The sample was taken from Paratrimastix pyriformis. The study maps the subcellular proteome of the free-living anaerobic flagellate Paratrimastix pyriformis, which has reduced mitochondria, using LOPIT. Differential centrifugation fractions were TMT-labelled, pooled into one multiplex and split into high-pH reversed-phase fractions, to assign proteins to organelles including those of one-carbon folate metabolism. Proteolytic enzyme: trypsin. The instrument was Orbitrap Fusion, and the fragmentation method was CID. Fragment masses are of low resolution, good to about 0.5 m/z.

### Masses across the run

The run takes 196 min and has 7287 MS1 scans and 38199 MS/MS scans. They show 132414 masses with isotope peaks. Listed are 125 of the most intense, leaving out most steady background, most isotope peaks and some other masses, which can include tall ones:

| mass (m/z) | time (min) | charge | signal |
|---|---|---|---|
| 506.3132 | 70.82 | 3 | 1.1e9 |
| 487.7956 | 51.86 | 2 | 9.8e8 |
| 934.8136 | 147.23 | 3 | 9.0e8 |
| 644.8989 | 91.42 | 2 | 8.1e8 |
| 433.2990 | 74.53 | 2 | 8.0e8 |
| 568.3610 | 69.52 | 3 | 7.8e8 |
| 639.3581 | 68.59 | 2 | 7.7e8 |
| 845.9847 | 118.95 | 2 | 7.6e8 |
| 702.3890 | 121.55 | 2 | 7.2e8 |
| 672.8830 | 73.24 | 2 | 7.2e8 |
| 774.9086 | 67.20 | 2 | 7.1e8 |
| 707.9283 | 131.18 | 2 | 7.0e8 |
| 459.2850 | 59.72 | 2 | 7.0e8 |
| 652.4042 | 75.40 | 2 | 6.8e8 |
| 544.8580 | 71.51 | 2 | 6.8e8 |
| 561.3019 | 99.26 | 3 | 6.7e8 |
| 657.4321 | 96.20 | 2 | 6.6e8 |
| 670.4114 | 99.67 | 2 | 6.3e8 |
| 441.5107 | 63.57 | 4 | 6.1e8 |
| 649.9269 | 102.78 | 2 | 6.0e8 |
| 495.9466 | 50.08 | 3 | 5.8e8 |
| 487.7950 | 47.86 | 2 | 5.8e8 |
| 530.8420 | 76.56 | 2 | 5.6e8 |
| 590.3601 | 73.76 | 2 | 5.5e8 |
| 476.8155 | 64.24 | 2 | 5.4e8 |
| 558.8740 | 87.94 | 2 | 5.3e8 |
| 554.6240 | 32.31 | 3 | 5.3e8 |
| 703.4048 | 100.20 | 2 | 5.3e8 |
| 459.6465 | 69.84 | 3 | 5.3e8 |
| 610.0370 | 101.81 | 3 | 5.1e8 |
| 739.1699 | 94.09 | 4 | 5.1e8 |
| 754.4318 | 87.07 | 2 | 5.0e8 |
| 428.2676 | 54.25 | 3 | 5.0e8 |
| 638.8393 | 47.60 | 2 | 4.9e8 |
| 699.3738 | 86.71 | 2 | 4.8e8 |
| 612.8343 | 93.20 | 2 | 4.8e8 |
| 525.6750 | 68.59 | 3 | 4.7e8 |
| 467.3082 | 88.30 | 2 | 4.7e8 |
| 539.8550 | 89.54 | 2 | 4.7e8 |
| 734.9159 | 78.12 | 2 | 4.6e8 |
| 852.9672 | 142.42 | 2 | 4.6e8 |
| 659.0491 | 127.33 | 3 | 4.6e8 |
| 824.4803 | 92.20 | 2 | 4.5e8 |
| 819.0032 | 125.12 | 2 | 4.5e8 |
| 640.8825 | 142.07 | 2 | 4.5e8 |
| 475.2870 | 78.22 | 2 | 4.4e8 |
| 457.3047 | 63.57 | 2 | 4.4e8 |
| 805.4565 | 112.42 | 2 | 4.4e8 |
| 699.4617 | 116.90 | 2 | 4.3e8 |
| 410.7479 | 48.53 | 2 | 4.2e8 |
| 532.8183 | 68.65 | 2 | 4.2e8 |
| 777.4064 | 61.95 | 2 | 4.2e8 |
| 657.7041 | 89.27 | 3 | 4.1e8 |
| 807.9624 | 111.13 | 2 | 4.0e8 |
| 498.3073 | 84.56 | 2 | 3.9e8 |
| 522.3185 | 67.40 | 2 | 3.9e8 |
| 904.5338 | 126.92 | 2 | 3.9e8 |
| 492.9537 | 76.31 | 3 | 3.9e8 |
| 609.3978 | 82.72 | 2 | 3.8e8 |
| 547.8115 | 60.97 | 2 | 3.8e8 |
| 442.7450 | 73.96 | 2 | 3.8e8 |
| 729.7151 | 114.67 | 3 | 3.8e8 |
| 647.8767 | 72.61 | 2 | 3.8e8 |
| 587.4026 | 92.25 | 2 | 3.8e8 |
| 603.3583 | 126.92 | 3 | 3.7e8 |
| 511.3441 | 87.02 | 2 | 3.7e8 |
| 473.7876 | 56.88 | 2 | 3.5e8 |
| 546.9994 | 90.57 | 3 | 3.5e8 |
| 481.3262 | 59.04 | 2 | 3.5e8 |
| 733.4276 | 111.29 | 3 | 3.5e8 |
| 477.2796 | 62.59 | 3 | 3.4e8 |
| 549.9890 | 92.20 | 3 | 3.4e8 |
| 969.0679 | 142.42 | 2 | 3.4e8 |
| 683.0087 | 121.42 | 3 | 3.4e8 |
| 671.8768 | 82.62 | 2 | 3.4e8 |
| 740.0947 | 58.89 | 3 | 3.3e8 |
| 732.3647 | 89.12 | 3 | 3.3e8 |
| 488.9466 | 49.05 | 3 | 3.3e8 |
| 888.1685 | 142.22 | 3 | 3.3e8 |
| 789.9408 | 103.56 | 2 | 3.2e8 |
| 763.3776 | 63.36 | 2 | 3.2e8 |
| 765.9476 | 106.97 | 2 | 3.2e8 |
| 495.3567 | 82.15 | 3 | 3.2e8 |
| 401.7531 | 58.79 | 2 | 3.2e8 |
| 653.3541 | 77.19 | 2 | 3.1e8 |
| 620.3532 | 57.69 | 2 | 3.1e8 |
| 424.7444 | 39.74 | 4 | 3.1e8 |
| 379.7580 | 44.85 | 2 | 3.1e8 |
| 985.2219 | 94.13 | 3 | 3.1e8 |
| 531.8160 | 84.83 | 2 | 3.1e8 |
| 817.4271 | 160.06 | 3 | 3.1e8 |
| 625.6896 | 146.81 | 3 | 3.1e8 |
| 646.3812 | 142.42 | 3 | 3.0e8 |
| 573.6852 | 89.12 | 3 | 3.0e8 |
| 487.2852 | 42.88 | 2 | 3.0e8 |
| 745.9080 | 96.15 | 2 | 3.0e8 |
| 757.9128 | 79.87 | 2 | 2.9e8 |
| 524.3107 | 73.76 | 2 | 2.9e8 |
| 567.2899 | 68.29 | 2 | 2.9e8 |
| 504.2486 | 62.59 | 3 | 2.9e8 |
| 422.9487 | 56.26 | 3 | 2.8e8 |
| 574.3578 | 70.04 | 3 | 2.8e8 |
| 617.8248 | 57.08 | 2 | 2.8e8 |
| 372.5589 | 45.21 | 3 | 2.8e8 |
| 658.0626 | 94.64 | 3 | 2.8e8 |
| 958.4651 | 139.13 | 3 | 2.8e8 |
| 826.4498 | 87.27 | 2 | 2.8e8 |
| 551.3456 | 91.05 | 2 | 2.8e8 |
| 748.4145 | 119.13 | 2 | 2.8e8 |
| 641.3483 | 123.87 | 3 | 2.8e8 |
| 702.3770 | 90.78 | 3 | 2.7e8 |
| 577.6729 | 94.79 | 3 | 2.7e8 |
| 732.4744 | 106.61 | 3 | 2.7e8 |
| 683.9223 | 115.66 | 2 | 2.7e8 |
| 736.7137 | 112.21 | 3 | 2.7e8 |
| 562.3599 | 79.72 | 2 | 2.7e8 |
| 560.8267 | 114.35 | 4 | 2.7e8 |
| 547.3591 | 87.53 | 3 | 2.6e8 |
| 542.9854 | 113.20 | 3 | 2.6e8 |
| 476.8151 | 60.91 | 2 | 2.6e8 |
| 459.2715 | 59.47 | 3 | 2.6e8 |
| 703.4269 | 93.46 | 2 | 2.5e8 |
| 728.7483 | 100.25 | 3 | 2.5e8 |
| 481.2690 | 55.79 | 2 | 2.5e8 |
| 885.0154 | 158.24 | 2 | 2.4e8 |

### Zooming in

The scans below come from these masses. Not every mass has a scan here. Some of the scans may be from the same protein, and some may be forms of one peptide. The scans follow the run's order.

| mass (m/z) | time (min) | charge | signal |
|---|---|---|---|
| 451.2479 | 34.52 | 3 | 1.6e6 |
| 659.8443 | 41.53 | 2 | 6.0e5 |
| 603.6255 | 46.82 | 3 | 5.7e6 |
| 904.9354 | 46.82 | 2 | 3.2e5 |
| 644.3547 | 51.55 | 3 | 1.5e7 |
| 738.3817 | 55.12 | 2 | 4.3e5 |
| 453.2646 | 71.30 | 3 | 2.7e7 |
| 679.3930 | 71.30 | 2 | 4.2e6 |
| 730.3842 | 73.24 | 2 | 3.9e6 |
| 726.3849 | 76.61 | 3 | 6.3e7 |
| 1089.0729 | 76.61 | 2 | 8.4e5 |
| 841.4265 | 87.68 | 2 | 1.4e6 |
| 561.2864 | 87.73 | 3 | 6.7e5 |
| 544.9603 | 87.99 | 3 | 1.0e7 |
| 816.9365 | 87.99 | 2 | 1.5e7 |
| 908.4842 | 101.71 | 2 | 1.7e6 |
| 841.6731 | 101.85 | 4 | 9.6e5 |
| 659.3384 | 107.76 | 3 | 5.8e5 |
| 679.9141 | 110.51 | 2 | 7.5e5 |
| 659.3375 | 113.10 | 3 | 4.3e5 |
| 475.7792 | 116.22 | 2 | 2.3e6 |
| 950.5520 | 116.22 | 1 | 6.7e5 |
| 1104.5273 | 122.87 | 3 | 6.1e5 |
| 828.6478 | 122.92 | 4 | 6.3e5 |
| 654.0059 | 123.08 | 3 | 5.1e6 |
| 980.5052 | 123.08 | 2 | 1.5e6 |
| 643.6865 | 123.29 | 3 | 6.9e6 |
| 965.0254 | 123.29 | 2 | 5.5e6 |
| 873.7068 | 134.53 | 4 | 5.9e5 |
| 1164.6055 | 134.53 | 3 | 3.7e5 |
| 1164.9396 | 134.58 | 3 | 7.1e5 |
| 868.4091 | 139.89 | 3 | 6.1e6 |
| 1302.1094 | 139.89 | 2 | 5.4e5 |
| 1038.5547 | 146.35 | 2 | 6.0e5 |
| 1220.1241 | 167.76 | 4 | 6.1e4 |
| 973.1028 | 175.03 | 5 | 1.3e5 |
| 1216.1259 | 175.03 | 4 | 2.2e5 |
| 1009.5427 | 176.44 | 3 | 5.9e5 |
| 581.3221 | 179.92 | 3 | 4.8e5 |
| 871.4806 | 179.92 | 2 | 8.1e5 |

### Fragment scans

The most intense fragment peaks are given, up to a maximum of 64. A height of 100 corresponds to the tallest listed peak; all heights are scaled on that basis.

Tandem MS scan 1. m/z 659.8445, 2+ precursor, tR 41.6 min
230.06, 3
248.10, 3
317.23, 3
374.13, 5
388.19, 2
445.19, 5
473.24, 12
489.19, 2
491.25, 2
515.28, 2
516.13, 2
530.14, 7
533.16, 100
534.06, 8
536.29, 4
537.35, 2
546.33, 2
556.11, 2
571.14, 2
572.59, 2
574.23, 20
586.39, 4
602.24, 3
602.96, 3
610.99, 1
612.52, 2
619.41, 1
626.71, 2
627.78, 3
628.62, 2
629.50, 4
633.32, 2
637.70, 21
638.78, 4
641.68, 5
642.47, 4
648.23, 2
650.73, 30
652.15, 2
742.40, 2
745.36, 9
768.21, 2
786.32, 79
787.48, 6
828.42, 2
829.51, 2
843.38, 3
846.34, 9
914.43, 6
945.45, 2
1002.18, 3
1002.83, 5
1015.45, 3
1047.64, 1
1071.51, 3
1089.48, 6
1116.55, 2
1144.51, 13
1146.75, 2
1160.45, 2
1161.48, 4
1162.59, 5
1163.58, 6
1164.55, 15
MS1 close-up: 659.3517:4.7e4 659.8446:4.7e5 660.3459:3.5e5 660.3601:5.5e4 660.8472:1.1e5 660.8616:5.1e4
Annotation: 317.23 b1, 374.13 b2, 388.19 y3-NH3, 445.19 a3, 473.24 b3, 533.16 y5, 534.06 y5 isotope, 574.23 b4, 648.23 y6, 650.73 p-H2O++, 745.36 y7, 786.32 b6, 787.48 b6 isotope, 843.38 b7, 846.34 y8, 914.43 b8, 945.45 y9, 1015.45 b9, 1144.51 b10
ID: (+229.16)-SGVTPDGATER
Confidence in the match: almost certain, 99%
From: Ribonuclease TUDOR 1 (PAPYR_394, A0ABQ8UVL2)

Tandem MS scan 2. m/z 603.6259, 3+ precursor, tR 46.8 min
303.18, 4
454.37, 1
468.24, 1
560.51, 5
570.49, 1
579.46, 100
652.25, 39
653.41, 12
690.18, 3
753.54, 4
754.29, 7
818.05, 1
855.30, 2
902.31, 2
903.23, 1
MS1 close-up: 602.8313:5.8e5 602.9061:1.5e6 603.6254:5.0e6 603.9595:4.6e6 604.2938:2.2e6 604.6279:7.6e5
Annotation: 303.18 y2, 560.51 b8++, 579.46 y9++, 652.25 b4, 653.41 b4 isotope, 690.18 y5, 754.29 b11++, 902.31 y7, 903.23 y7 isotope
ID: (+229.16)-SYGDVRPDEEEQR
Confidence in the match: highly likely, 90%
From: Ribonuclease TUDOR 1 (PAPYR_394, A0ABQ8UVL2)

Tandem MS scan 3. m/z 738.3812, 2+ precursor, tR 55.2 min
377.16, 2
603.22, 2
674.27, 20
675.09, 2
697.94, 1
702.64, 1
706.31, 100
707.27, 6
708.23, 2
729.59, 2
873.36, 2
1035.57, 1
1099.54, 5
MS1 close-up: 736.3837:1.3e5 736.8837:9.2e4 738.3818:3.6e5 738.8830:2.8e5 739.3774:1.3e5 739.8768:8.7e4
Annotation: 377.16 b1, 603.22 b3, 729.59 p-H2O++, 1099.54 y10
ID: (+229.16)-M(+15.99)PEPNAM(+15.99)VAVR
Confidence in the match: about even, 60%
From: Ribonuclease TUDOR 1 (PAPYR_394, A0ABQ8UVL2), if the peptide is right

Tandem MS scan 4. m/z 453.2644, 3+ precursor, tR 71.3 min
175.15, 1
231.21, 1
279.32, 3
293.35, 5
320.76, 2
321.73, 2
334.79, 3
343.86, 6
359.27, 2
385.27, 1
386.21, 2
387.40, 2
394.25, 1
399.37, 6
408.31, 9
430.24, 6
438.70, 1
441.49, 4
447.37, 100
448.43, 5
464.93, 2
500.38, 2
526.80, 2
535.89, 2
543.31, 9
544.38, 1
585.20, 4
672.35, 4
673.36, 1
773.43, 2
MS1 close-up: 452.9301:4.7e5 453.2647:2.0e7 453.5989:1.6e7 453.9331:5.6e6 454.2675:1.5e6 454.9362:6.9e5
Annotation: 293.35 b3++, 343.86 b4++, 399.37 b5-H2O++, 408.31 b5++, 447.37 p-H2O+++, 464.93 b6++, 500.38 b7++, 543.31 y5, 544.38 y5 isotope, 585.20 b3, 672.35 y6, 673.36 y6 isotope, 773.43 y7
ID: (+229.16)-AFHTELAAIR
Confidence in the match: almost certain, 99%
From: Ribonuclease TUDOR 1 (PAPYR_394, A0ABQ8UVL2)

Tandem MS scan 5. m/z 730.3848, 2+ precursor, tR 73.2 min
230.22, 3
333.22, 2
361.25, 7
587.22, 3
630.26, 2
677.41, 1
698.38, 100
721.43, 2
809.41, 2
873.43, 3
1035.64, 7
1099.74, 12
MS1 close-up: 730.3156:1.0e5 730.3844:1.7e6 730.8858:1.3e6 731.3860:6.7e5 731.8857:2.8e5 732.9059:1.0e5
Annotation: 333.22 a1, 361.25 b1, 587.22 b3, 721.43 p-H2O++, 873.43 y8, 1099.74 y10
ID: (+229.16)-MPEPNAM(+15.99)VAVR
Confidence in the match: about even, 60%
From: Ribonuclease TUDOR 1 (PAPYR_394, A0ABQ8UVL2), if the peptide is right

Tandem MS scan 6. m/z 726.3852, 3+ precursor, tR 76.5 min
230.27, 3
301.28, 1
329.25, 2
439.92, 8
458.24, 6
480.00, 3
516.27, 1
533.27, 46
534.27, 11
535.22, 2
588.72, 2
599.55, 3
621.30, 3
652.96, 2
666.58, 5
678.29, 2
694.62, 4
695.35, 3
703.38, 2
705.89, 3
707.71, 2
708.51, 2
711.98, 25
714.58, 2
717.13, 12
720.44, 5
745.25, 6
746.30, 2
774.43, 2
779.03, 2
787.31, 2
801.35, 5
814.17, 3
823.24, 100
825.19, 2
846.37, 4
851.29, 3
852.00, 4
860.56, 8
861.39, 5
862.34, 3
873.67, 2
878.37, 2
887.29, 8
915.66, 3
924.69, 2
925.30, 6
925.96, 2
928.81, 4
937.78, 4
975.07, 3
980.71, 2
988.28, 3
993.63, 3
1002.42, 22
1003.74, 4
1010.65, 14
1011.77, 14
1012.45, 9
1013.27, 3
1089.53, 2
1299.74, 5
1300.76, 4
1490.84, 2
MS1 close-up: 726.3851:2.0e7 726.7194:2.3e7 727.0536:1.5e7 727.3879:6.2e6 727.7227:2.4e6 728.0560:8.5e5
Compared with scan 1, the neutral mass is about 858.46 Da heavier. Recurring here: that scan's y5, y7 and y8.
Annotation: 329.25 b1, 439.92 b5++, 533.27 y5, 534.27 y5 isotope, 621.30 b3, 666.58 b10++, 717.13 b11++, 745.25 y7, 746.30 y7 isotope, 823.24 b13++, 846.37 y8, 860.56 y16++, 887.29 b15++, 1002.42 y10, 1089.53 y11, 1299.74 y13, 1300.76 y13 isotope
ID: (+229.16)-VEYTRPLSGVTPDGATER
Confidence in the match: almost certain, 99%
From: Ribonuclease TUDOR 1 (PAPYR_394, A0ABQ8UVL2)

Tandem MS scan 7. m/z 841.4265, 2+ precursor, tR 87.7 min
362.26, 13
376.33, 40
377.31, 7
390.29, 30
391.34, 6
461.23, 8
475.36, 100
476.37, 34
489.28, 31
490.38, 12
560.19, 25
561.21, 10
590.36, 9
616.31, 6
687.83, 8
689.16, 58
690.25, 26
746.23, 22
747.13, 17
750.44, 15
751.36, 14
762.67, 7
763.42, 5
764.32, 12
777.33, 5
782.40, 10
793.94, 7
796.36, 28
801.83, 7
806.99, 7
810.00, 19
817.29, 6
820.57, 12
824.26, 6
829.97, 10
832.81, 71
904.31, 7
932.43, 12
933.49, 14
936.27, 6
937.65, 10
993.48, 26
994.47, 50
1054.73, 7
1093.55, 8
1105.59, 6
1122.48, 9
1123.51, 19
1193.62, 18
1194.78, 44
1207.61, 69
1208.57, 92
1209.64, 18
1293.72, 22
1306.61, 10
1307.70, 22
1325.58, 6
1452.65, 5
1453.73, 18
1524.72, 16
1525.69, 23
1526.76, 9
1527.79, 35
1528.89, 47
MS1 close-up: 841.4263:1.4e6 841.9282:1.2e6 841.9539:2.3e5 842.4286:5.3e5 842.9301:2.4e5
Annotation: 362.26 a1, 376.33 y1, 377.31 y1 isotope, 390.29 b1, 391.34 b1 isotope, 461.23 a2, 475.36 y2, 476.37 y2 isotope, 489.28 b2, 490.38 b2 isotope, 560.19 b3, 561.21 b3 isotope, 590.36 y3, 689.16 b4, 690.25 b4 isotope, 746.23 b5, 750.44 y4, 832.81 p-H2O++, 932.43 b6, 993.48 y6, 1105.59 y7-NH3, 1122.48 y7, 1193.62 y8, 1207.61 b8, 1306.61 b9
ID: (+229.16)-C(+57.02)VAEGWC(+57.02)DVK(+229.16)
Confidence in the match: almost certain, 99%
From: Ribonuclease TUDOR 1 (PAPYR_394, A0ABQ8UVL2)

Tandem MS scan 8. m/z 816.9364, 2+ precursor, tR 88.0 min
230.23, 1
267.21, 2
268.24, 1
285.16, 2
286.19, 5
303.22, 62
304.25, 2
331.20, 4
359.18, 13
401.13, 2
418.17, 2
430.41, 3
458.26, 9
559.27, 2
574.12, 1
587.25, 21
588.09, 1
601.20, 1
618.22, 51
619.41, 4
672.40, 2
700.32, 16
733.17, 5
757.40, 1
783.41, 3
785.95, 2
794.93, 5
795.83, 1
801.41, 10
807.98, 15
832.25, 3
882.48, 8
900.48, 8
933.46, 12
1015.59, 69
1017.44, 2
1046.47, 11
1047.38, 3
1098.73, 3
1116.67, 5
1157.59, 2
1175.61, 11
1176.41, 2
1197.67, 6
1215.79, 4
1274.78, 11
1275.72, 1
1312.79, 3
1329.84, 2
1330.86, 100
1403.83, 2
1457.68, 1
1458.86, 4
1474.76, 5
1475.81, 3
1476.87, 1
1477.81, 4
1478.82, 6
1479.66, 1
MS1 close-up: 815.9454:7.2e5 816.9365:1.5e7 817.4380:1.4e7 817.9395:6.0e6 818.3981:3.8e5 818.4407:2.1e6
Annotation: 285.16 y2-H2O, 286.19 y2-NH3, 303.22 y2, 331.20 a1, 359.18 b1, 401.13 y3-NH3, 418.17 y3, 430.41 a2, 458.26 b2, 559.27 a3, 587.25 b3, 588.09 b3 isotope, 618.22 y5, 619.41 y5 isotope, 700.32 b4, 733.17 y6, 783.41 b5-H2O, 801.41 b5, 807.98 p-H2O++, 832.25 y7, 882.48 b6-H2O, 900.48 b6, 933.46 y8, 1015.59 b7, 1046.47 y9, 1047.38 y9 isotope, 1098.73 b8-H2O, 1116.67 b8, 1175.61 y10, 1176.41 y10 isotope, 1197.67 b9-H2O, 1215.79 b9, 1274.78 y11, 1275.72 y11 isotope, 1312.79 b10-H2O, 1330.86 b10, 1458.86 b11
ID: (+229.16)-EVEITVDTVDQR
Confidence in the match: almost certain, 99%
From: Ribonuclease TUDOR 1 (PAPYR_394, A0ABQ8UVL2)

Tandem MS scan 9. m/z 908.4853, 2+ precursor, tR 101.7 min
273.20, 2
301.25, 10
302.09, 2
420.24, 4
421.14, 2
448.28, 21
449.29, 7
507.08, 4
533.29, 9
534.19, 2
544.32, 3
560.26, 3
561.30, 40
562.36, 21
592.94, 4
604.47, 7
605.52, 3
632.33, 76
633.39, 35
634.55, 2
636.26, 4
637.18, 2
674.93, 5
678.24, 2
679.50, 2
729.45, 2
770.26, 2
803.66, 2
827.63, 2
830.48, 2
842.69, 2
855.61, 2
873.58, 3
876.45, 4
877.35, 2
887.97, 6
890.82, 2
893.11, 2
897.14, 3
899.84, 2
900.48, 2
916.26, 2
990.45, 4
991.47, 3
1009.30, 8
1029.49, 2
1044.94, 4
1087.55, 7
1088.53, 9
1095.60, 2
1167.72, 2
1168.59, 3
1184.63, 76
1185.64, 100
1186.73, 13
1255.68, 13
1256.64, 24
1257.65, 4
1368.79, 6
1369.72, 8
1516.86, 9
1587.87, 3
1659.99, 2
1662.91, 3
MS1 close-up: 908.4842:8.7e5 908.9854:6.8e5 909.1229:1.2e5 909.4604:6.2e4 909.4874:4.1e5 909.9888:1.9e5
Annotation: 273.20 a1, 301.25 b1, 420.24 a2, 448.28 b2, 449.29 b2 isotope, 533.29 a3, 561.30 b3, 592.94 y10++, 604.47 a4, 632.33 b4, 633.39 b4 isotope, 636.26 y5, 637.18 y5 isotope, 729.45 b5, 876.45 y7-NH3, 877.35 y7-NH3 isotope, 990.45 y8, 991.47 y8 isotope, 1087.55 y9, 1184.63 y10, 1255.68 y11, 1368.79 y12
ID: (+229.16)-AFLAPPPQEEFQGR
Confidence in the match: almost certain, 99%
From: Ribonuclease TUDOR 1 (PAPYR_394, A0ABQ8UVL2)

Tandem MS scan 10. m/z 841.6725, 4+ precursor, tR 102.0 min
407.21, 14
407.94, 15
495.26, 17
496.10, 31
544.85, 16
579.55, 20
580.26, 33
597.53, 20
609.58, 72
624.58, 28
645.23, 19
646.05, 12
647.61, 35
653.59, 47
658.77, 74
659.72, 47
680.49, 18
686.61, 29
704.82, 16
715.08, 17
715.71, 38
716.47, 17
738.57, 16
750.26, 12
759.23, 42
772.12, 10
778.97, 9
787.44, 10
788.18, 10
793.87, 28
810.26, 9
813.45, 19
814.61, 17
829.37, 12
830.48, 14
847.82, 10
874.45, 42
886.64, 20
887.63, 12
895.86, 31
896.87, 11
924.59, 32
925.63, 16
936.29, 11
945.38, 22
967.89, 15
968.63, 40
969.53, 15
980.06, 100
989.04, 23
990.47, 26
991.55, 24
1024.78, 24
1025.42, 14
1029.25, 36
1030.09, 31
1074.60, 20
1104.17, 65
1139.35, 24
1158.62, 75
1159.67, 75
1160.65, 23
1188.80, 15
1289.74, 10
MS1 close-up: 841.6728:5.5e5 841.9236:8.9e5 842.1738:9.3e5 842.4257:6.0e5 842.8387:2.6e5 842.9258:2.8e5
Annotation: 495.26 b6++, 544.85 b7++, 609.58 b8++, 658.77 b9++, 715.71 b10++, 738.57 y14++, 759.23 b11++, 787.44 b12++, 788.18 y15++, 829.37 b5, 886.64 b14-H2O++, 895.86 y17++ or b14++, 924.59 y18++, 945.38 b15++, 967.89 y19++, 990.47 y9, 1024.78 y20++, 1029.25 b17-H2O++, 1158.62 y11, 1289.74 y12
ID: (+229.16)-EYHGIC(+57.02)VEVISGDTVSVMPAPTATNPHPR
Confidence in the match: almost certain, 99%
From: Ribonuclease TUDOR 1 (PAPYR_394, A0ABQ8UVL2)

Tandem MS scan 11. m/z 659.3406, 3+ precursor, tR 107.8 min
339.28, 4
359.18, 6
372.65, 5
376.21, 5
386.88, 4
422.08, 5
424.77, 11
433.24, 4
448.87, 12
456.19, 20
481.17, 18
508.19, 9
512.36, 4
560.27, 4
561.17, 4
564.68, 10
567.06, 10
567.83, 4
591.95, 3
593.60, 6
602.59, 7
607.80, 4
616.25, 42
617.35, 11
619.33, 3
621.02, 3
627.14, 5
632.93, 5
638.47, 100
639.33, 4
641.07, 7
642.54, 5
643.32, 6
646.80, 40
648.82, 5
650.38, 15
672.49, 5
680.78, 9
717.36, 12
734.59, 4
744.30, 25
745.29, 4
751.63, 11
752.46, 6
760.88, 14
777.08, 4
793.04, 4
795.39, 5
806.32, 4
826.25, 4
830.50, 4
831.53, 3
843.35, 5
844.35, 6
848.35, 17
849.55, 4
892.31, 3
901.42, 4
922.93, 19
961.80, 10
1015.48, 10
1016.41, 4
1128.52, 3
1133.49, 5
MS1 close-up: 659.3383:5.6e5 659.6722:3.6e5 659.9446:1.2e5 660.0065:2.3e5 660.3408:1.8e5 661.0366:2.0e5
Annotation: 359.18 y3, 372.65 y6++, 424.77 b5++, 456.19 y4, 508.19 y9++, 564.68 y10++, 567.06 b8++, 616.25 y5, 617.35 y5 isotope, 680.78 b10++, 717.36 b4, 744.30 y6, 745.29 y6 isotope, 760.88 b11++, 830.50 b5-H2O, 843.35 y7, 848.35 b5, 849.55 b5 isotope, 901.42 b14++, 1015.48 y9, 1016.41 y9 isotope, 1128.52 y10, 1133.49 b8
ID: (+229.16)-M(+15.99)LNIMLN(+0.98)GVQC(+57.02)PPSR
Confidence in the match: more likely than not, 75%
From: Ribonuclease TUDOR 1 (PAPYR_394, A0ABQ8UVL2), if the peptide is right

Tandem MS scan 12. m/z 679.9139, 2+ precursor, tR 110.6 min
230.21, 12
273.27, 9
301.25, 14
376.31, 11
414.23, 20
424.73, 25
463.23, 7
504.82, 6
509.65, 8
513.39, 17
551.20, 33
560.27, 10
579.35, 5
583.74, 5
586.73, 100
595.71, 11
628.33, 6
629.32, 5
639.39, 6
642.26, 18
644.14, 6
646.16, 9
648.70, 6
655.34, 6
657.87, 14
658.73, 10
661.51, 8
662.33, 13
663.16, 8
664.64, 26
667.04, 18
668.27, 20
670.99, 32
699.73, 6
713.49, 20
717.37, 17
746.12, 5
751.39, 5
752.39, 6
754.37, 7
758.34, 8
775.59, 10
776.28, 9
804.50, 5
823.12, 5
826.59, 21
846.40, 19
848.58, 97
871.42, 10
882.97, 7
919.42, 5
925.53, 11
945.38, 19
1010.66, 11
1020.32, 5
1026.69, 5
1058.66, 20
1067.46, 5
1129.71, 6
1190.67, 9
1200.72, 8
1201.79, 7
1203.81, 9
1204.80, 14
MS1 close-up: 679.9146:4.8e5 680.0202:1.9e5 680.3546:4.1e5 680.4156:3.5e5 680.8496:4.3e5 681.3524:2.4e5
Annotation: 273.27 a1, 301.25 b1, 414.23 b2, 513.39 b3, 628.33 y6-H2O, 642.26 b4, 646.16 y6, 670.99 p-H2O++, 713.49 b5, 717.37 y7, 826.59 b6, 846.40 y8, 925.53 b7, 945.38 y9, 1026.69 b8, 1058.66 y10
ID: (+229.16)-AIVEAIVTASR
Confidence in the match: almost certain, 99%
From: Ribonuclease TUDOR 1 (PAPYR_394, A0ABQ8UVL2)

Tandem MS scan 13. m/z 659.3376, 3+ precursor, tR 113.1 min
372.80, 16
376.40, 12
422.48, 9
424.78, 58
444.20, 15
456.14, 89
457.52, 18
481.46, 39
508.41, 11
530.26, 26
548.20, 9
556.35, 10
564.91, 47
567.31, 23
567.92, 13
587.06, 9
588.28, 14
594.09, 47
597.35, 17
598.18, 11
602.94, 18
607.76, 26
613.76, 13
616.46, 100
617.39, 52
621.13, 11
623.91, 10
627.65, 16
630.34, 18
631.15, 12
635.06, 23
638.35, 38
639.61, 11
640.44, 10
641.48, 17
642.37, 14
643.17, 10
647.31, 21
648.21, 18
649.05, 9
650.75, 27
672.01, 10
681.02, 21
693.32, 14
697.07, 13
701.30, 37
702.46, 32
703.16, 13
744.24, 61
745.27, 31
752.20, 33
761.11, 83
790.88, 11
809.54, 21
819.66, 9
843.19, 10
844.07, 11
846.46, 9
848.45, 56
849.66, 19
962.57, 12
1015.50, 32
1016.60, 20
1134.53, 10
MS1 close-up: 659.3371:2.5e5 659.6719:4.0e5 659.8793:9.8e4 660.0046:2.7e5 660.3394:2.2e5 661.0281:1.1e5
Annotation: 372.80 y6++, 422.48 y7++, 456.14 y4, 508.41 y9++, 564.91 y10++, 567.31 b8++, 588.28 b3, 616.46 y5, 617.39 y5 isotope, 638.35 y11++, 681.02 b10++, 701.30 b4, 744.24 y6, 745.27 y6 isotope, 752.20 y13++, 761.11 b11++, 809.54 b12++, 843.19 y7, 848.45 b5, 1015.50 y9, 1016.60 y9 isotope
ID: (+229.16)-MLNIM(+15.99)LN(+0.98)GVQC(+57.02)PPSR
Confidence in the match: highly likely, 90%
From: Ribonuclease TUDOR 1 (PAPYR_394, A0ABQ8UVL2)

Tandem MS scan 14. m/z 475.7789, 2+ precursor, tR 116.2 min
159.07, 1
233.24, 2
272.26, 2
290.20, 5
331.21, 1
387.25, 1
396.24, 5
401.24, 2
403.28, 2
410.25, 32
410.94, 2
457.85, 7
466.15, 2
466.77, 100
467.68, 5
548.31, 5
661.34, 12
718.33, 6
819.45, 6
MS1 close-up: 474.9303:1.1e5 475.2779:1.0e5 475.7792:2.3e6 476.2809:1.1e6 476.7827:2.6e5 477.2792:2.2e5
Annotation: 233.24 y2, 290.20 y3, 401.24 b2, 403.28 y4, 466.77 p-H2O++, 548.31 b3, 661.34 b4, 718.33 b5, 819.45 b6
ID: (+229.16)-GNFIGTL
Confidence in the match: almost certain, 99%
From: Ribonuclease TUDOR 1 (PAPYR_394, A0ABQ8UVL2)

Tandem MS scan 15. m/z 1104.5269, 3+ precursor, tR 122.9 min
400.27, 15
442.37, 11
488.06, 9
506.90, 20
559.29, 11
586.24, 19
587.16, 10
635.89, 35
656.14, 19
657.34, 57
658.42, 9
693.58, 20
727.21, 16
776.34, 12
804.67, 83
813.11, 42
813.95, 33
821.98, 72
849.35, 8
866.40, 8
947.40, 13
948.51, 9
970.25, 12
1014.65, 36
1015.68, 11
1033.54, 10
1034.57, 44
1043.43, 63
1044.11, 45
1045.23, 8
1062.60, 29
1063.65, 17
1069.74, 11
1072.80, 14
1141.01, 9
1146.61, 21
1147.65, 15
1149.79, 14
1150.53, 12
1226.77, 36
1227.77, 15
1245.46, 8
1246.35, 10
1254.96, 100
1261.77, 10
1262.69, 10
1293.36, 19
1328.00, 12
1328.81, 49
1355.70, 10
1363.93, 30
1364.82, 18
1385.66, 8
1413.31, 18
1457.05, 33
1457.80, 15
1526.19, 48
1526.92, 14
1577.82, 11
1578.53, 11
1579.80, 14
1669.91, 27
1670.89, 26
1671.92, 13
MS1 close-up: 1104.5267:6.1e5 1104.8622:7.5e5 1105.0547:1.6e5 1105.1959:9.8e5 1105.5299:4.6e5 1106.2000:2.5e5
Annotation: 400.27 b2, 488.06 y4, 506.90 y9++, 559.29 y5, 586.24 b3, 587.16 b3 isotope, 635.89 y11++, 656.14 y6, 657.34 b4, 658.42 b4 isotope, 693.58 y12++, 727.21 y7, 804.67 y21+++ or b5, 821.98 y14++, 866.40 y8-NH3, 1014.65 b7, 1015.68 b7 isotope, 1043.43 y18++, 1149.79 y20++, 1150.53 b18++, 1226.77 b9, 1227.77 b9 isotope, 1254.96 y22++, 1293.36 b20++, 1328.81 b21++, 1355.70 b10, 1363.93 y24++, 1385.66 y12, 1457.05 y25++, 1526.19 b25++, 1526.92 a12, 1669.91 b13, 1670.89 b13 isotope
ID: (+229.16)-GLWAFPLPDEQADQEDEEERAPAPESR
Confidence in the match: almost certain, 99%
From: Ribonuclease TUDOR 1 (PAPYR_394, A0ABQ8UVL2)

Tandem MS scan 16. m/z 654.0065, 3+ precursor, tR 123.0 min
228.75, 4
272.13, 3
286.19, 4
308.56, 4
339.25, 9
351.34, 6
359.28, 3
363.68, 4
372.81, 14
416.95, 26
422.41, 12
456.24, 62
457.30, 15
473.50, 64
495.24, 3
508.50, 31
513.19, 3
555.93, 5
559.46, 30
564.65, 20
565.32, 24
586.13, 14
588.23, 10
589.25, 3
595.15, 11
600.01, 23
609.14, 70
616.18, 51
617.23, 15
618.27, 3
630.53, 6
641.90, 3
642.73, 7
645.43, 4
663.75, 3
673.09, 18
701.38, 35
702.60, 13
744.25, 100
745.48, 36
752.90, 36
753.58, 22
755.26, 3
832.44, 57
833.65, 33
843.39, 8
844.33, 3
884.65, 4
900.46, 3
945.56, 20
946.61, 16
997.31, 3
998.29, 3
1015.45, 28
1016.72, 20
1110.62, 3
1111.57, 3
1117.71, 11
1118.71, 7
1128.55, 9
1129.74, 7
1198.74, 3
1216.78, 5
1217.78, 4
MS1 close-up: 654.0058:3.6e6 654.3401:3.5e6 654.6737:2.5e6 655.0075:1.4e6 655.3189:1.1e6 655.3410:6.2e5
Relative to scan 13, this peptide measures about 15.99 Da lighter. The peaks in common include scan 13's y5, y6, y6++, y7, y7++, y9, y9++ and y10++. Shifted by that mass, divided by the ion's charge: scan 13's b5 to 832.44, b8++ to 559.46, b10++ to 673.09, b11++ to 752.90, y11++ to 630.53.
Annotation: 228.75 y4++, 359.28 y3, 372.81 y6++, 416.95 b5++, 422.41 y7++, 456.24 y4, 457.30 y4 isotope, 473.50 b6++, 508.50 y9++, 559.46 b8++, 564.65 y10++, 588.23 b3, 589.25 b3 isotope, 600.01 b9-H2O++, 609.14 b9++, 616.18 y5, 617.23 y5 isotope, 630.53 y11++, 673.09 b10++, 701.38 b4, 744.25 y6, 752.90 b11++, 832.44 b5, 843.39 y7, 844.33 y7 isotope, 900.46 y8, 945.56 b6, 1015.45 y9, 1117.71 b8, 1118.71 b8 isotope, 1128.55 y10, 1129.74 y10 isotope, 1216.78 b9, 1217.78 b9 isotope
ID: (+229.16)-MLNIMLN(+0.98)GVQC(+57.02)PPSR
Confidence in the match: almost certain, 98%
From: Ribonuclease TUDOR 1 (PAPYR_394, A0ABQ8UVL2)

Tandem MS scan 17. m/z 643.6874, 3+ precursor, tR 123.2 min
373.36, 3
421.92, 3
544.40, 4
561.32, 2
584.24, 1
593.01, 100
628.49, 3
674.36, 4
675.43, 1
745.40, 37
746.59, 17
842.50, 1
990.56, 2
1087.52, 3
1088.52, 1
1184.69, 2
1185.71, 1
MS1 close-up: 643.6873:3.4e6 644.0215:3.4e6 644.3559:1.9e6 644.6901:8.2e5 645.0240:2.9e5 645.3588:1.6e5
Relative to scan 9, this peptide measures about 113.08 Da heavier. The peaks in common include scan 9's y8, y9, y10 and y10++. Moved by the same mass: scan 9's b2 to 561.32 (b3 here), b3 to 674.36 (b4 here), b4 to 745.40 (b5 here), b5 to 842.50 (b6 here).
Annotation: 373.36 b5++, 421.92 b6++, 544.40 y9++, 561.32 b3, 593.01 y10++, 628.49 y11++, 674.36 b4, 675.43 b4 isotope, 745.40 b5, 746.59 b5 isotope, 842.50 b6, 990.56 y8, 1087.52 y9, 1088.52 y9 isotope, 1184.69 y10, 1185.71 y10 isotope
ID: (+229.16)-LAFLAPPPQEEFQGR
Confidence in the match: highly likely, 90%
From: Ribonuclease TUDOR 1 (PAPYR_394, A0ABQ8UVL2)

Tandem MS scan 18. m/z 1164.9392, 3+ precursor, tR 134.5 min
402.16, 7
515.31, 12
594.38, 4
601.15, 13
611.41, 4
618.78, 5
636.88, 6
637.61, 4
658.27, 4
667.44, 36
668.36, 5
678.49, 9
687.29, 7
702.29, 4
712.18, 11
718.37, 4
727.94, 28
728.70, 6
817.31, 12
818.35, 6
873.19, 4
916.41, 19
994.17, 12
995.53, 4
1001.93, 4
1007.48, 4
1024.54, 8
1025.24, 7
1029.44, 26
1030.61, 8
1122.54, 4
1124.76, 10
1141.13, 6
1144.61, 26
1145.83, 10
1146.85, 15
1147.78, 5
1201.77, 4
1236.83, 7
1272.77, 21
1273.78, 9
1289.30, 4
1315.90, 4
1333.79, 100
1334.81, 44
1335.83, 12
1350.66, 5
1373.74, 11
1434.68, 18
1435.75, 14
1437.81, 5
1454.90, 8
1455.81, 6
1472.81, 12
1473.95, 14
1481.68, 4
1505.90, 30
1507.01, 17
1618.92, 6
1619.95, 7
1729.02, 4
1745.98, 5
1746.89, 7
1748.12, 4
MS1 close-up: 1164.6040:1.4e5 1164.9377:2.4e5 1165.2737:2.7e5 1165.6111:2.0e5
Annotation: 515.31 b8++, 594.38 y5-NH3, 611.41 y5, 618.78 y11++, 667.44 y12++, 702.29 b5, 712.18 y6, 817.31 b6, 818.35 b6 isotope, 916.41 b7, 994.17 b17++, 1007.48 y9-NH3, 1024.54 y9, 1029.44 b8 or b18++, 1122.54 y10-NH3, 1144.61 b9, 1201.77 b10, 1272.77 b11, 1273.78 b11 isotope, 1333.79 y12, 1334.81 y12 isotope, 1373.74 b12, 1434.68 y13, 1435.75 y13 isotope, 1472.81 b13, 1505.90 y14, 1507.01 y14 isotope, 1618.92 y15, 1619.95 y15 isotope, 1745.98 b15, 1746.89 y16
ID: (+229.16)-NASVTDVIDGATVC(+57.02)IQIATPPDQAITAHIDR at M+1
Confidence in the match: almost certain, 99%
From: Ribonuclease TUDOR 1 (PAPYR_394, A0ABQ8UVL2)

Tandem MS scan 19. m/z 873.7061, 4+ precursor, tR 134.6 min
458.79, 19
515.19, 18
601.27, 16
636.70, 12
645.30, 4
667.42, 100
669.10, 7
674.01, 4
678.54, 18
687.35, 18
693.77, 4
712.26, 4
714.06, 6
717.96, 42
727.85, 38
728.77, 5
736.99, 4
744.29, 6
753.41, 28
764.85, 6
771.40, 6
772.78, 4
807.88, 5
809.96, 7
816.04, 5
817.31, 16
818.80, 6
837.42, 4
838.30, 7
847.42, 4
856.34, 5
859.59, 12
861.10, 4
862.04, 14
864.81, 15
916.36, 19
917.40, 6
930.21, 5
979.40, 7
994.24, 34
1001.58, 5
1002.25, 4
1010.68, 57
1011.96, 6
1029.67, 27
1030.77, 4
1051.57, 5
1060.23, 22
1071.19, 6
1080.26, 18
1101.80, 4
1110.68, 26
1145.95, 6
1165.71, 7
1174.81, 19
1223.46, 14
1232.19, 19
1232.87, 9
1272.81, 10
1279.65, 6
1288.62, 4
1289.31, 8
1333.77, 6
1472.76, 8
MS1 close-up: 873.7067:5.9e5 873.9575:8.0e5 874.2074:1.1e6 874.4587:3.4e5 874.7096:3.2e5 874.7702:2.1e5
Annotation: 458.79 b7++, 515.19 b8++, 601.27 b4, 667.42 y12++, 687.35 b12++, 712.26 y6, 717.96 y13++, 753.41 y14++, 809.96 y15++, 817.31 b6, 859.59 y24+++, 916.36 b7, 917.40 b7 isotope, 994.24 b17++, 1010.68 y18++, 1029.67 b18++ or b8, 1060.23 y19++, 1080.26 b19++, 1110.68 y20++, 1145.95 y21++, 1174.81 y22++, 1232.19 y23++, 1272.81 b11, 1288.62 y24++, 1333.77 y12, 1472.76 b13
ID: (+229.16)-NASVTDVIDGATVC(+57.02)IQIATPPDQAITAHIDR
Confidence in the match: almost certain, 99%
From: Ribonuclease TUDOR 1 (PAPYR_394, A0ABQ8UVL2)

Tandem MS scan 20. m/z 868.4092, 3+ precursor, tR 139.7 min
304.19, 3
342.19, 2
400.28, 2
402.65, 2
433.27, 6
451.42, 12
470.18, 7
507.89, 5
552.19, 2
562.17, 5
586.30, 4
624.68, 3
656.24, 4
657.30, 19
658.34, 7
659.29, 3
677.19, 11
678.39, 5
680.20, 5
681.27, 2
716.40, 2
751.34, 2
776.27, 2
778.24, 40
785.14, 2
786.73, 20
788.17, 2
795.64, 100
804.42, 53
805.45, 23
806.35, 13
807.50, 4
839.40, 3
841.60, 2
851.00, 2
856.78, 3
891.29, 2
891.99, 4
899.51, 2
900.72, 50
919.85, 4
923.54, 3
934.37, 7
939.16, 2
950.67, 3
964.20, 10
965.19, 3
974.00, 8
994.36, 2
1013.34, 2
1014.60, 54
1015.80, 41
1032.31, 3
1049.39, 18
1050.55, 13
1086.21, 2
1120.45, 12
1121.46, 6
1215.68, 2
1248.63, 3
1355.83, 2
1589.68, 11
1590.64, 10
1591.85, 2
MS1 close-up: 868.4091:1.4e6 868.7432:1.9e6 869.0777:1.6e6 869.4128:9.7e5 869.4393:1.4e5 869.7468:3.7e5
Compared with scan 15, this peptide measures about 708.35 Da lighter. The peaks in common include that scan's b2, b3, b4, b7 and b10. Moved by the same mass, divided by the ion's charge: scan 15's y12 to 677.19 (y5 here), y20++ to 795.64 (y13++ here), y22++ to 900.72 (y15++ here).
Annotation: 304.19 y2, 400.28 b2, 433.27 y3, 451.42 b6++, 562.17 y4, 586.30 b3, 624.68 y10++, 657.30 b4, 658.34 b4 isotope, 677.19 y5, 778.24 b12++, 786.73 y13-NH3++ or y13-H2O++, 795.64 y13++, 804.42 b5, 805.45 b5 isotope, 806.35 y6, 807.50 y6 isotope, 899.51 b14++, 900.72 y15++, 934.37 y7, 964.20 b15++, 974.00 y16++, 1014.60 b7, 1015.80 b7 isotope, 1032.31 y8-NH3, 1049.39 y8, 1050.55 y8 isotope, 1120.45 y9, 1121.46 y9 isotope, 1248.63 y10, 1355.83 b10, 1589.68 y13, 1590.64 y13 isotope
ID: (+229.16)-GLWAFPLPDEQADQEDEEER
Confidence in the match: almost certain, 99%
From: Ribonuclease TUDOR 1 (PAPYR_394, A0ABQ8UVL2)

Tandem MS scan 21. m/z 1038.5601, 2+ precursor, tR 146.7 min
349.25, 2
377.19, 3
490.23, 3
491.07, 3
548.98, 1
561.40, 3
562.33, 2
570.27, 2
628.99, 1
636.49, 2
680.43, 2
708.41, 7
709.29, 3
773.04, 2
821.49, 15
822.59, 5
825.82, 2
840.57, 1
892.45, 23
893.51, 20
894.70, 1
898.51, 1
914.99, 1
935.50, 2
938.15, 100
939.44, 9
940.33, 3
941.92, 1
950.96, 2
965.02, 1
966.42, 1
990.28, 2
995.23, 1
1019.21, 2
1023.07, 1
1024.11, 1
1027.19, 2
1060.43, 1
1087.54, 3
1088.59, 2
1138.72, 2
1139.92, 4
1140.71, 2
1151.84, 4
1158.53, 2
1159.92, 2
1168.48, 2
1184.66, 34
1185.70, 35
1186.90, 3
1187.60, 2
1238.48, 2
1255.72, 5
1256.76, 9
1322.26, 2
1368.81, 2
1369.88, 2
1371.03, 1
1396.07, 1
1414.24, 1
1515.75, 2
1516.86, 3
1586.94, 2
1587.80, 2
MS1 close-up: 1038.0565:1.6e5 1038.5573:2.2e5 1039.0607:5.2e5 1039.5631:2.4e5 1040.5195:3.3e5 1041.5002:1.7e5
Against scan 17, this peptide measures about 147.07 Da heavier. Recurring here: scan 17's y8, y9 and y10. Shifted by that mass: scan 17's b3 to 708.41 (b4 here), b4 to 821.49 (b5 here), b5 to 892.45 (b6 here).
Annotation: 377.19 b1, 561.40 b3, 708.41 b4, 709.29 b4 isotope, 821.49 b5, 822.59 b5 isotope, 892.45 b6, 990.28 y8, 1087.54 y9, 1088.59 y9 isotope, 1184.66 y10, 1255.72 y11, 1368.81 y12
ID: (+229.16)-FLAFLAPPPQEEFQGR
Confidence in the match: almost certain, 99%
From: Ribonuclease TUDOR 1 (PAPYR_394, A0ABQ8UVL2)

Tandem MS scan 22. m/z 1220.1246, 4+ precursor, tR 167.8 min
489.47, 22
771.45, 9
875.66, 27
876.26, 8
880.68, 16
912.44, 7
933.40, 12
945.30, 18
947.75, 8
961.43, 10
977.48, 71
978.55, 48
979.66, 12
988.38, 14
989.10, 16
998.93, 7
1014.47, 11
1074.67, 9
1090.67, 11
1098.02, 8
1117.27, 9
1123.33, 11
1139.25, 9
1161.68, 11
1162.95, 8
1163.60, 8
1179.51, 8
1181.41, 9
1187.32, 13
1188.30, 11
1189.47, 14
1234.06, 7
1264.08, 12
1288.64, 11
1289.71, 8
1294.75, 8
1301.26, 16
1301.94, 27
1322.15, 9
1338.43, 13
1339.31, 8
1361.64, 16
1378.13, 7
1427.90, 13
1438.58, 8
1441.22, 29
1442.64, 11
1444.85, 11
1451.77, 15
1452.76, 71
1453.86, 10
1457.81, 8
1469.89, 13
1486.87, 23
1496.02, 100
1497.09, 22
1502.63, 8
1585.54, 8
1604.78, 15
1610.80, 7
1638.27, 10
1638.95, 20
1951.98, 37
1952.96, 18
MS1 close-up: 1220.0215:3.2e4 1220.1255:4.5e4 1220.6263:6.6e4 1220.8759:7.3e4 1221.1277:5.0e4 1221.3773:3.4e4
Annotation: 489.47 y6++, 771.45 b5, 875.66 b14++, 880.68 y5, 933.40 b15++, 945.30 y15++, 977.48 y6, 978.55 y6 isotope, 1014.47 b16++, 1090.67 y7, 1161.68 y8, 1187.32 b19++, 1441.22 y37+++, 1451.77 b24++, 1638.27 b28++
ID: (+229.16)-VLDVDAPHALVNYIDYDTESDVDLSPSTPVM(+15.99)VALPEEFVK(+229.16)
Confidence in the match: highly likely, 90%
From: Ribonuclease TUDOR 1 (PAPYR_394, A0ABQ8UVL2)

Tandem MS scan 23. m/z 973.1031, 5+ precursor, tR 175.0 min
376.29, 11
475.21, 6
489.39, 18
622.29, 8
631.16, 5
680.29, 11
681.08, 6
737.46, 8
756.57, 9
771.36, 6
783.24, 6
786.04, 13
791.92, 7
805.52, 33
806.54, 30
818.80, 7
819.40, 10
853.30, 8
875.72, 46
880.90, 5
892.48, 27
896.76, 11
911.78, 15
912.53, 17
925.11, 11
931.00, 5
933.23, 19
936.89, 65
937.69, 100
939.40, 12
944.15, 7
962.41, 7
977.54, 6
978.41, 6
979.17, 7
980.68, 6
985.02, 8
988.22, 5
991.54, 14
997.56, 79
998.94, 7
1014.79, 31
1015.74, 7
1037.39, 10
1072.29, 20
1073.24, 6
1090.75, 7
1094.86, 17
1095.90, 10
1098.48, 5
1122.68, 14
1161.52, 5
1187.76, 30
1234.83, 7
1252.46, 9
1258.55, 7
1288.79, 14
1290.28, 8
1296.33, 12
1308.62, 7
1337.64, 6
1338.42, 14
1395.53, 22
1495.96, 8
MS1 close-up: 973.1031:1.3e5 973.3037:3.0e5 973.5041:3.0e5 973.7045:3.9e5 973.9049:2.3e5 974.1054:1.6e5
Compared with scan 22, this peptide measures about 15.99 Da lighter. The peaks in common include that scan's b5, b14++, b15++, b16++, y6, y6++, y7 and y8. Moved by the same mass, divided by the ion's charge: that scan's y15++ to 936.89.
Annotation: 376.29 y1, 475.21 y2, 489.39 y6++, 622.29 y3, 680.29 b11++, 737.46 b12++, 771.36 b5, 819.40 b13++, 875.72 b14++, 933.23 b15++, 936.89 y15++, 939.40 b7, 977.54 y6, 980.68 y16++, 1014.79 b16++, 1037.39 y17++, 1072.29 b17++, 1090.75 y7, 1094.86 y18++, 1122.68 b18++, 1161.52 y8, 1308.62 y33+++, 1337.64 b22++, 1395.53 b23++
ID: (+229.16)-VLDVDAPHALVNYIDYDTESDVDLSPSTPVMVALPEEFVK(+229.16)
Confidence in the match: almost certain, 99%
From: Ribonuclease TUDOR 1 (PAPYR_394, A0ABQ8UVL2)

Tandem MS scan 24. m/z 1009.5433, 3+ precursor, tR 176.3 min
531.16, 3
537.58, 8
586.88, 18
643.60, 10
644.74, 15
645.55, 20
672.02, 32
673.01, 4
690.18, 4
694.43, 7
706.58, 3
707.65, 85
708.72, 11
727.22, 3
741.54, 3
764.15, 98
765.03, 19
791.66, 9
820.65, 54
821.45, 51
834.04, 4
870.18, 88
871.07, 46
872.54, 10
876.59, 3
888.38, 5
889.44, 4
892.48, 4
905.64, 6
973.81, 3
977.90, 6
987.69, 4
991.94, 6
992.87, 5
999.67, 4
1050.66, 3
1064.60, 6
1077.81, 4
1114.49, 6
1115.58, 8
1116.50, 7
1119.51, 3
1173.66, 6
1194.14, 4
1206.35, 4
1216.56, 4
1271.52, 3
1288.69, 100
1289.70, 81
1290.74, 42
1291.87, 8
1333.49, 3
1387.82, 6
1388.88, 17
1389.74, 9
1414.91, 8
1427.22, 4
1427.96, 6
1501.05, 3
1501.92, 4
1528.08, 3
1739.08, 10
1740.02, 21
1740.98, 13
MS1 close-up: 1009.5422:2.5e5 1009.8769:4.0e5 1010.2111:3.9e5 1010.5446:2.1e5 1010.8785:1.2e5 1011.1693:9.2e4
Annotation: 537.58 b8++, 586.88 b9++, 643.60 y5, 672.02 b11++, 707.65 b12++, 764.15 b13++, 791.66 b5, 820.65 b14++, 870.18 b15++, 888.38 b6, 973.81 b17-H2O++, 977.90 y18++, 999.67 b7-NH3, 1173.66 y10-H2O, 1288.69 y11, 1289.70 y11 isotope, 1387.82 y12, 1501.05 y13, 1739.08 b15
ID: (+229.16)-MDDVTPQGVLGAILVPQGDM(+15.99)TLELIR
Confidence in the match: highly likely, 90%
From: Ribonuclease TUDOR 1 (PAPYR_394, A0ABQ8UVL2)

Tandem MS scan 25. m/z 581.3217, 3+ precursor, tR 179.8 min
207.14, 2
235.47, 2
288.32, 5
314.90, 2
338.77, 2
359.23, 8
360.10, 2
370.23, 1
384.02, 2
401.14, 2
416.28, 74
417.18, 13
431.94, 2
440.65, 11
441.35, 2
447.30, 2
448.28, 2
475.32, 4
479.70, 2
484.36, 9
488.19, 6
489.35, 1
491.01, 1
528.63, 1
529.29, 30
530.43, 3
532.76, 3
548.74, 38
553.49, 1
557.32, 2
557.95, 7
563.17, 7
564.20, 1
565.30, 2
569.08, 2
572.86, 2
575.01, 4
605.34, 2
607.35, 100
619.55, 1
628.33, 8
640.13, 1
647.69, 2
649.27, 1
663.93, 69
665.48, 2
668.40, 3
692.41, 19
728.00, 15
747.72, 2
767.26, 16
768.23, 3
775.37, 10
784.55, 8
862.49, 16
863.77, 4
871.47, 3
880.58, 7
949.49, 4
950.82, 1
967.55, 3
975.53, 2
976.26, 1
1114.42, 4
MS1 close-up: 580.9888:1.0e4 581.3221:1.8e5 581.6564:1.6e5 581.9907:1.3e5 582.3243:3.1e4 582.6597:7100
Annotation: 288.32 y2, 314.90 y6++, 359.23 y3, 360.10 y3 isotope, 416.28 y4, 417.18 y4 isotope, 431.94 y8++, 440.65 b5++, 475.32 b6-H2O++, 484.36 b6++, 488.19 y9++, 529.29 y5, 530.43 y5 isotope, 548.74 b7-H2O++, 557.95 b7++, 607.35 b8++, 628.33 y6, 663.93 b9++, 668.40 b3, 692.41 b10++, 728.00 b11++, 767.26 b4, 768.23 b4 isotope, 775.37 y7, 784.55 b12++, 862.49 y8, 880.58 b5, 949.49 b6-H2O, 967.55 b6, 975.53 y9, 1114.42 b7
ID: (+229.16)-YDC(+57.02)VISFVLGALR
Confidence in the match: almost certain, 99%
From: Ribonuclease TUDOR 1 (PAPYR_394, A0ABQ8UVL2)

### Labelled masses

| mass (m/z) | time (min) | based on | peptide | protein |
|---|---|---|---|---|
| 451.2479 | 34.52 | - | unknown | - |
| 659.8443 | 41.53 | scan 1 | (+229.16)-SGVTPDGATER | Ribonuclease TUDOR 1 (A0ABQ8UVL2) |
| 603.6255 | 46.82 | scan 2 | (+229.16)-SYGDVRPDEEEQR | Ribonuclease TUDOR 1 (A0ABQ8UVL2) |
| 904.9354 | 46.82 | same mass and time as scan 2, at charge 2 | (+229.16)-SYGDVRPDEEEQR | Ribonuclease TUDOR 1 (A0ABQ8UVL2) |
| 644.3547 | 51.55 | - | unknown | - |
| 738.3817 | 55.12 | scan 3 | (+229.16)-M(+15.99)PEPNAM(+15.99)VAVR (uncertain) | Ribonuclease TUDOR 1 (A0ABQ8UVL2), if the peptide is right |
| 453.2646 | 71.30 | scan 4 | (+229.16)-AFHTELAAIR | Ribonuclease TUDOR 1 (A0ABQ8UVL2) |
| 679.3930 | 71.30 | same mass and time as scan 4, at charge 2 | (+229.16)-AFHTELAAIR | Ribonuclease TUDOR 1 (A0ABQ8UVL2) |
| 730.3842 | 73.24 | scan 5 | (+229.16)-MPEPNAM(+15.99)VAVR (uncertain) | Ribonuclease TUDOR 1 (A0ABQ8UVL2), if the peptide is right |
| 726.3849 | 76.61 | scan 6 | (+229.16)-VEYTRPLSGVTPDGATER | Ribonuclease TUDOR 1 (A0ABQ8UVL2) |
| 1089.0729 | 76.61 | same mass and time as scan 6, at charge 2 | (+229.16)-VEYTRPLSGVTPDGATER | Ribonuclease TUDOR 1 (A0ABQ8UVL2) |
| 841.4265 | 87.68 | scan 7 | (+229.16)-C(+57.02)VAEGWC(+57.02)DVK(+229.16) | Ribonuclease TUDOR 1 (A0ABQ8UVL2) |
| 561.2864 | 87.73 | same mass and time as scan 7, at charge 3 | (+229.16)-C(+57.02)VAEGWC(+57.02)DVK(+229.16) | Ribonuclease TUDOR 1 (A0ABQ8UVL2) |
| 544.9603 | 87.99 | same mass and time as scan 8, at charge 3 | (+229.16)-EVEITVDTVDQR | Ribonuclease TUDOR 1 (A0ABQ8UVL2) |
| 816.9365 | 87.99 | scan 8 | (+229.16)-EVEITVDTVDQR | Ribonuclease TUDOR 1 (A0ABQ8UVL2) |
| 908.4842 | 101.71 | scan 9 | (+229.16)-AFLAPPPQEEFQGR | Ribonuclease TUDOR 1 (A0ABQ8UVL2) |
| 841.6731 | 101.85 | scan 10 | (+229.16)-EYHGIC(+57.02)VEVISGDTVSVMPAPTATNPHPR | Ribonuclease TUDOR 1 (A0ABQ8UVL2) |
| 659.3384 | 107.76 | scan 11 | (+229.16)-M(+15.99)LNIMLN(+0.98)GVQC(+57.02)PPSR (uncertain) | Ribonuclease TUDOR 1 (A0ABQ8UVL2), if the peptide is right |
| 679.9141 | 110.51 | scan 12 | (+229.16)-AIVEAIVTASR | Ribonuclease TUDOR 1 (A0ABQ8UVL2) |
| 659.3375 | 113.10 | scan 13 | (+229.16)-MLNIM(+15.99)LN(+0.98)GVQC(+57.02)PPSR | Ribonuclease TUDOR 1 (A0ABQ8UVL2) |
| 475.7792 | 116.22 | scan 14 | (+229.16)-GNFIGTL | Ribonuclease TUDOR 1 (A0ABQ8UVL2) |
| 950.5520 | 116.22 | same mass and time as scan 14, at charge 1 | (+229.16)-GNFIGTL | Ribonuclease TUDOR 1 (A0ABQ8UVL2) |
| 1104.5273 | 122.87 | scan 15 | (+229.16)-GLWAFPLPDEQADQEDEEERAPAPESR | Ribonuclease TUDOR 1 (A0ABQ8UVL2) |
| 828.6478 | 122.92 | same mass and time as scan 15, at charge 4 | (+229.16)-GLWAFPLPDEQADQEDEEERAPAPESR | Ribonuclease TUDOR 1 (A0ABQ8UVL2) |
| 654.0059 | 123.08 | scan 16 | (+229.16)-MLNIMLN(+0.98)GVQC(+57.02)PPSR | Ribonuclease TUDOR 1 (A0ABQ8UVL2) |
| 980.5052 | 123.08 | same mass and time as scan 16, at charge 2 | (+229.16)-MLNIMLN(+0.98)GVQC(+57.02)PPSR | Ribonuclease TUDOR 1 (A0ABQ8UVL2) |
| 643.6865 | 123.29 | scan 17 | (+229.16)-LAFLAPPPQEEFQGR | Ribonuclease TUDOR 1 (A0ABQ8UVL2) |
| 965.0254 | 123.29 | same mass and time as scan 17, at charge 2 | (+229.16)-LAFLAPPPQEEFQGR | Ribonuclease TUDOR 1 (A0ABQ8UVL2) |
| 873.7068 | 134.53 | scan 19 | (+229.16)-NASVTDVIDGATVC(+57.02)IQIATPPDQAITAHIDR | Ribonuclease TUDOR 1 (A0ABQ8UVL2) |
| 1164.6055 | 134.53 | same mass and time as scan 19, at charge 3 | (+229.16)-NASVTDVIDGATVC(+57.02)IQIATPPDQAITAHIDR | Ribonuclease TUDOR 1 (A0ABQ8UVL2) |
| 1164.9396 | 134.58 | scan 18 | (+229.16)-NASVTDVIDGATVC(+57.02)IQIATPPDQAITAHIDR at M+1 | Ribonuclease TUDOR 1 (A0ABQ8UVL2) |
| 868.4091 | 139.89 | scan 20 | (+229.16)-GLWAFPLPDEQADQEDEEER | Ribonuclease TUDOR 1 (A0ABQ8UVL2) |
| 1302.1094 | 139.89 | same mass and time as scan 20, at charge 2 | (+229.16)-GLWAFPLPDEQADQEDEEER | Ribonuclease TUDOR 1 (A0ABQ8UVL2) |
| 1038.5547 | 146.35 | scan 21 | (+229.16)-FLAFLAPPPQEEFQGR | Ribonuclease TUDOR 1 (A0ABQ8UVL2) |
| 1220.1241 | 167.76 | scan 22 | (+229.16)-VLDVDAPHALVNYIDYDTESDVDLSPSTPVM(+15.99)VALPEEFVK(+229.16) | Ribonuclease TUDOR 1 (A0ABQ8UVL2) |
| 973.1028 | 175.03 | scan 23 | (+229.16)-VLDVDAPHALVNYIDYDTESDVDLSPSTPVMVALPEEFVK(+229.16) | Ribonuclease TUDOR 1 (A0ABQ8UVL2) |
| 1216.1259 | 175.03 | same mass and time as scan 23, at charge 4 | (+229.16)-VLDVDAPHALVNYIDYDTESDVDLSPSTPVMVALPEEFVK(+229.16) | Ribonuclease TUDOR 1 (A0ABQ8UVL2) |
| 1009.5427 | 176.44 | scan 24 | (+229.16)-MDDVTPQGVLGAILVPQGDM(+15.99)TLELIR | Ribonuclease TUDOR 1 (A0ABQ8UVL2) |
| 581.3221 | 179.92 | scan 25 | (+229.16)-YDC(+57.02)VISFVLGALR | Ribonuclease TUDOR 1 (A0ABQ8UVL2) |
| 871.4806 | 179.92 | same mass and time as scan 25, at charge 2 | (+229.16)-YDC(+57.02)VISFVLGALR | Ribonuclease TUDOR 1 (A0ABQ8UVL2) |

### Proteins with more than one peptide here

- Scans 1, 2, 4, 6, 7, 8, 9, 10, 12, 13, 14, 15, 16, 17, 18, 19, 20, 21, 22, 23, 24 and 25: 19 peptides of Ribonuclease TUDOR 1 (PAPYR_394, A0ABQ8UVL2). These scans cover residues 102-111, 193-207, 231-256, 309-337, 385-402, 506-516, 524-536, 571-589, 634-660, 665-695, 736-775, 784-799, 870-879 and 894-906 of its 917 residues. Scans 3, 5 and 11 may belong here too.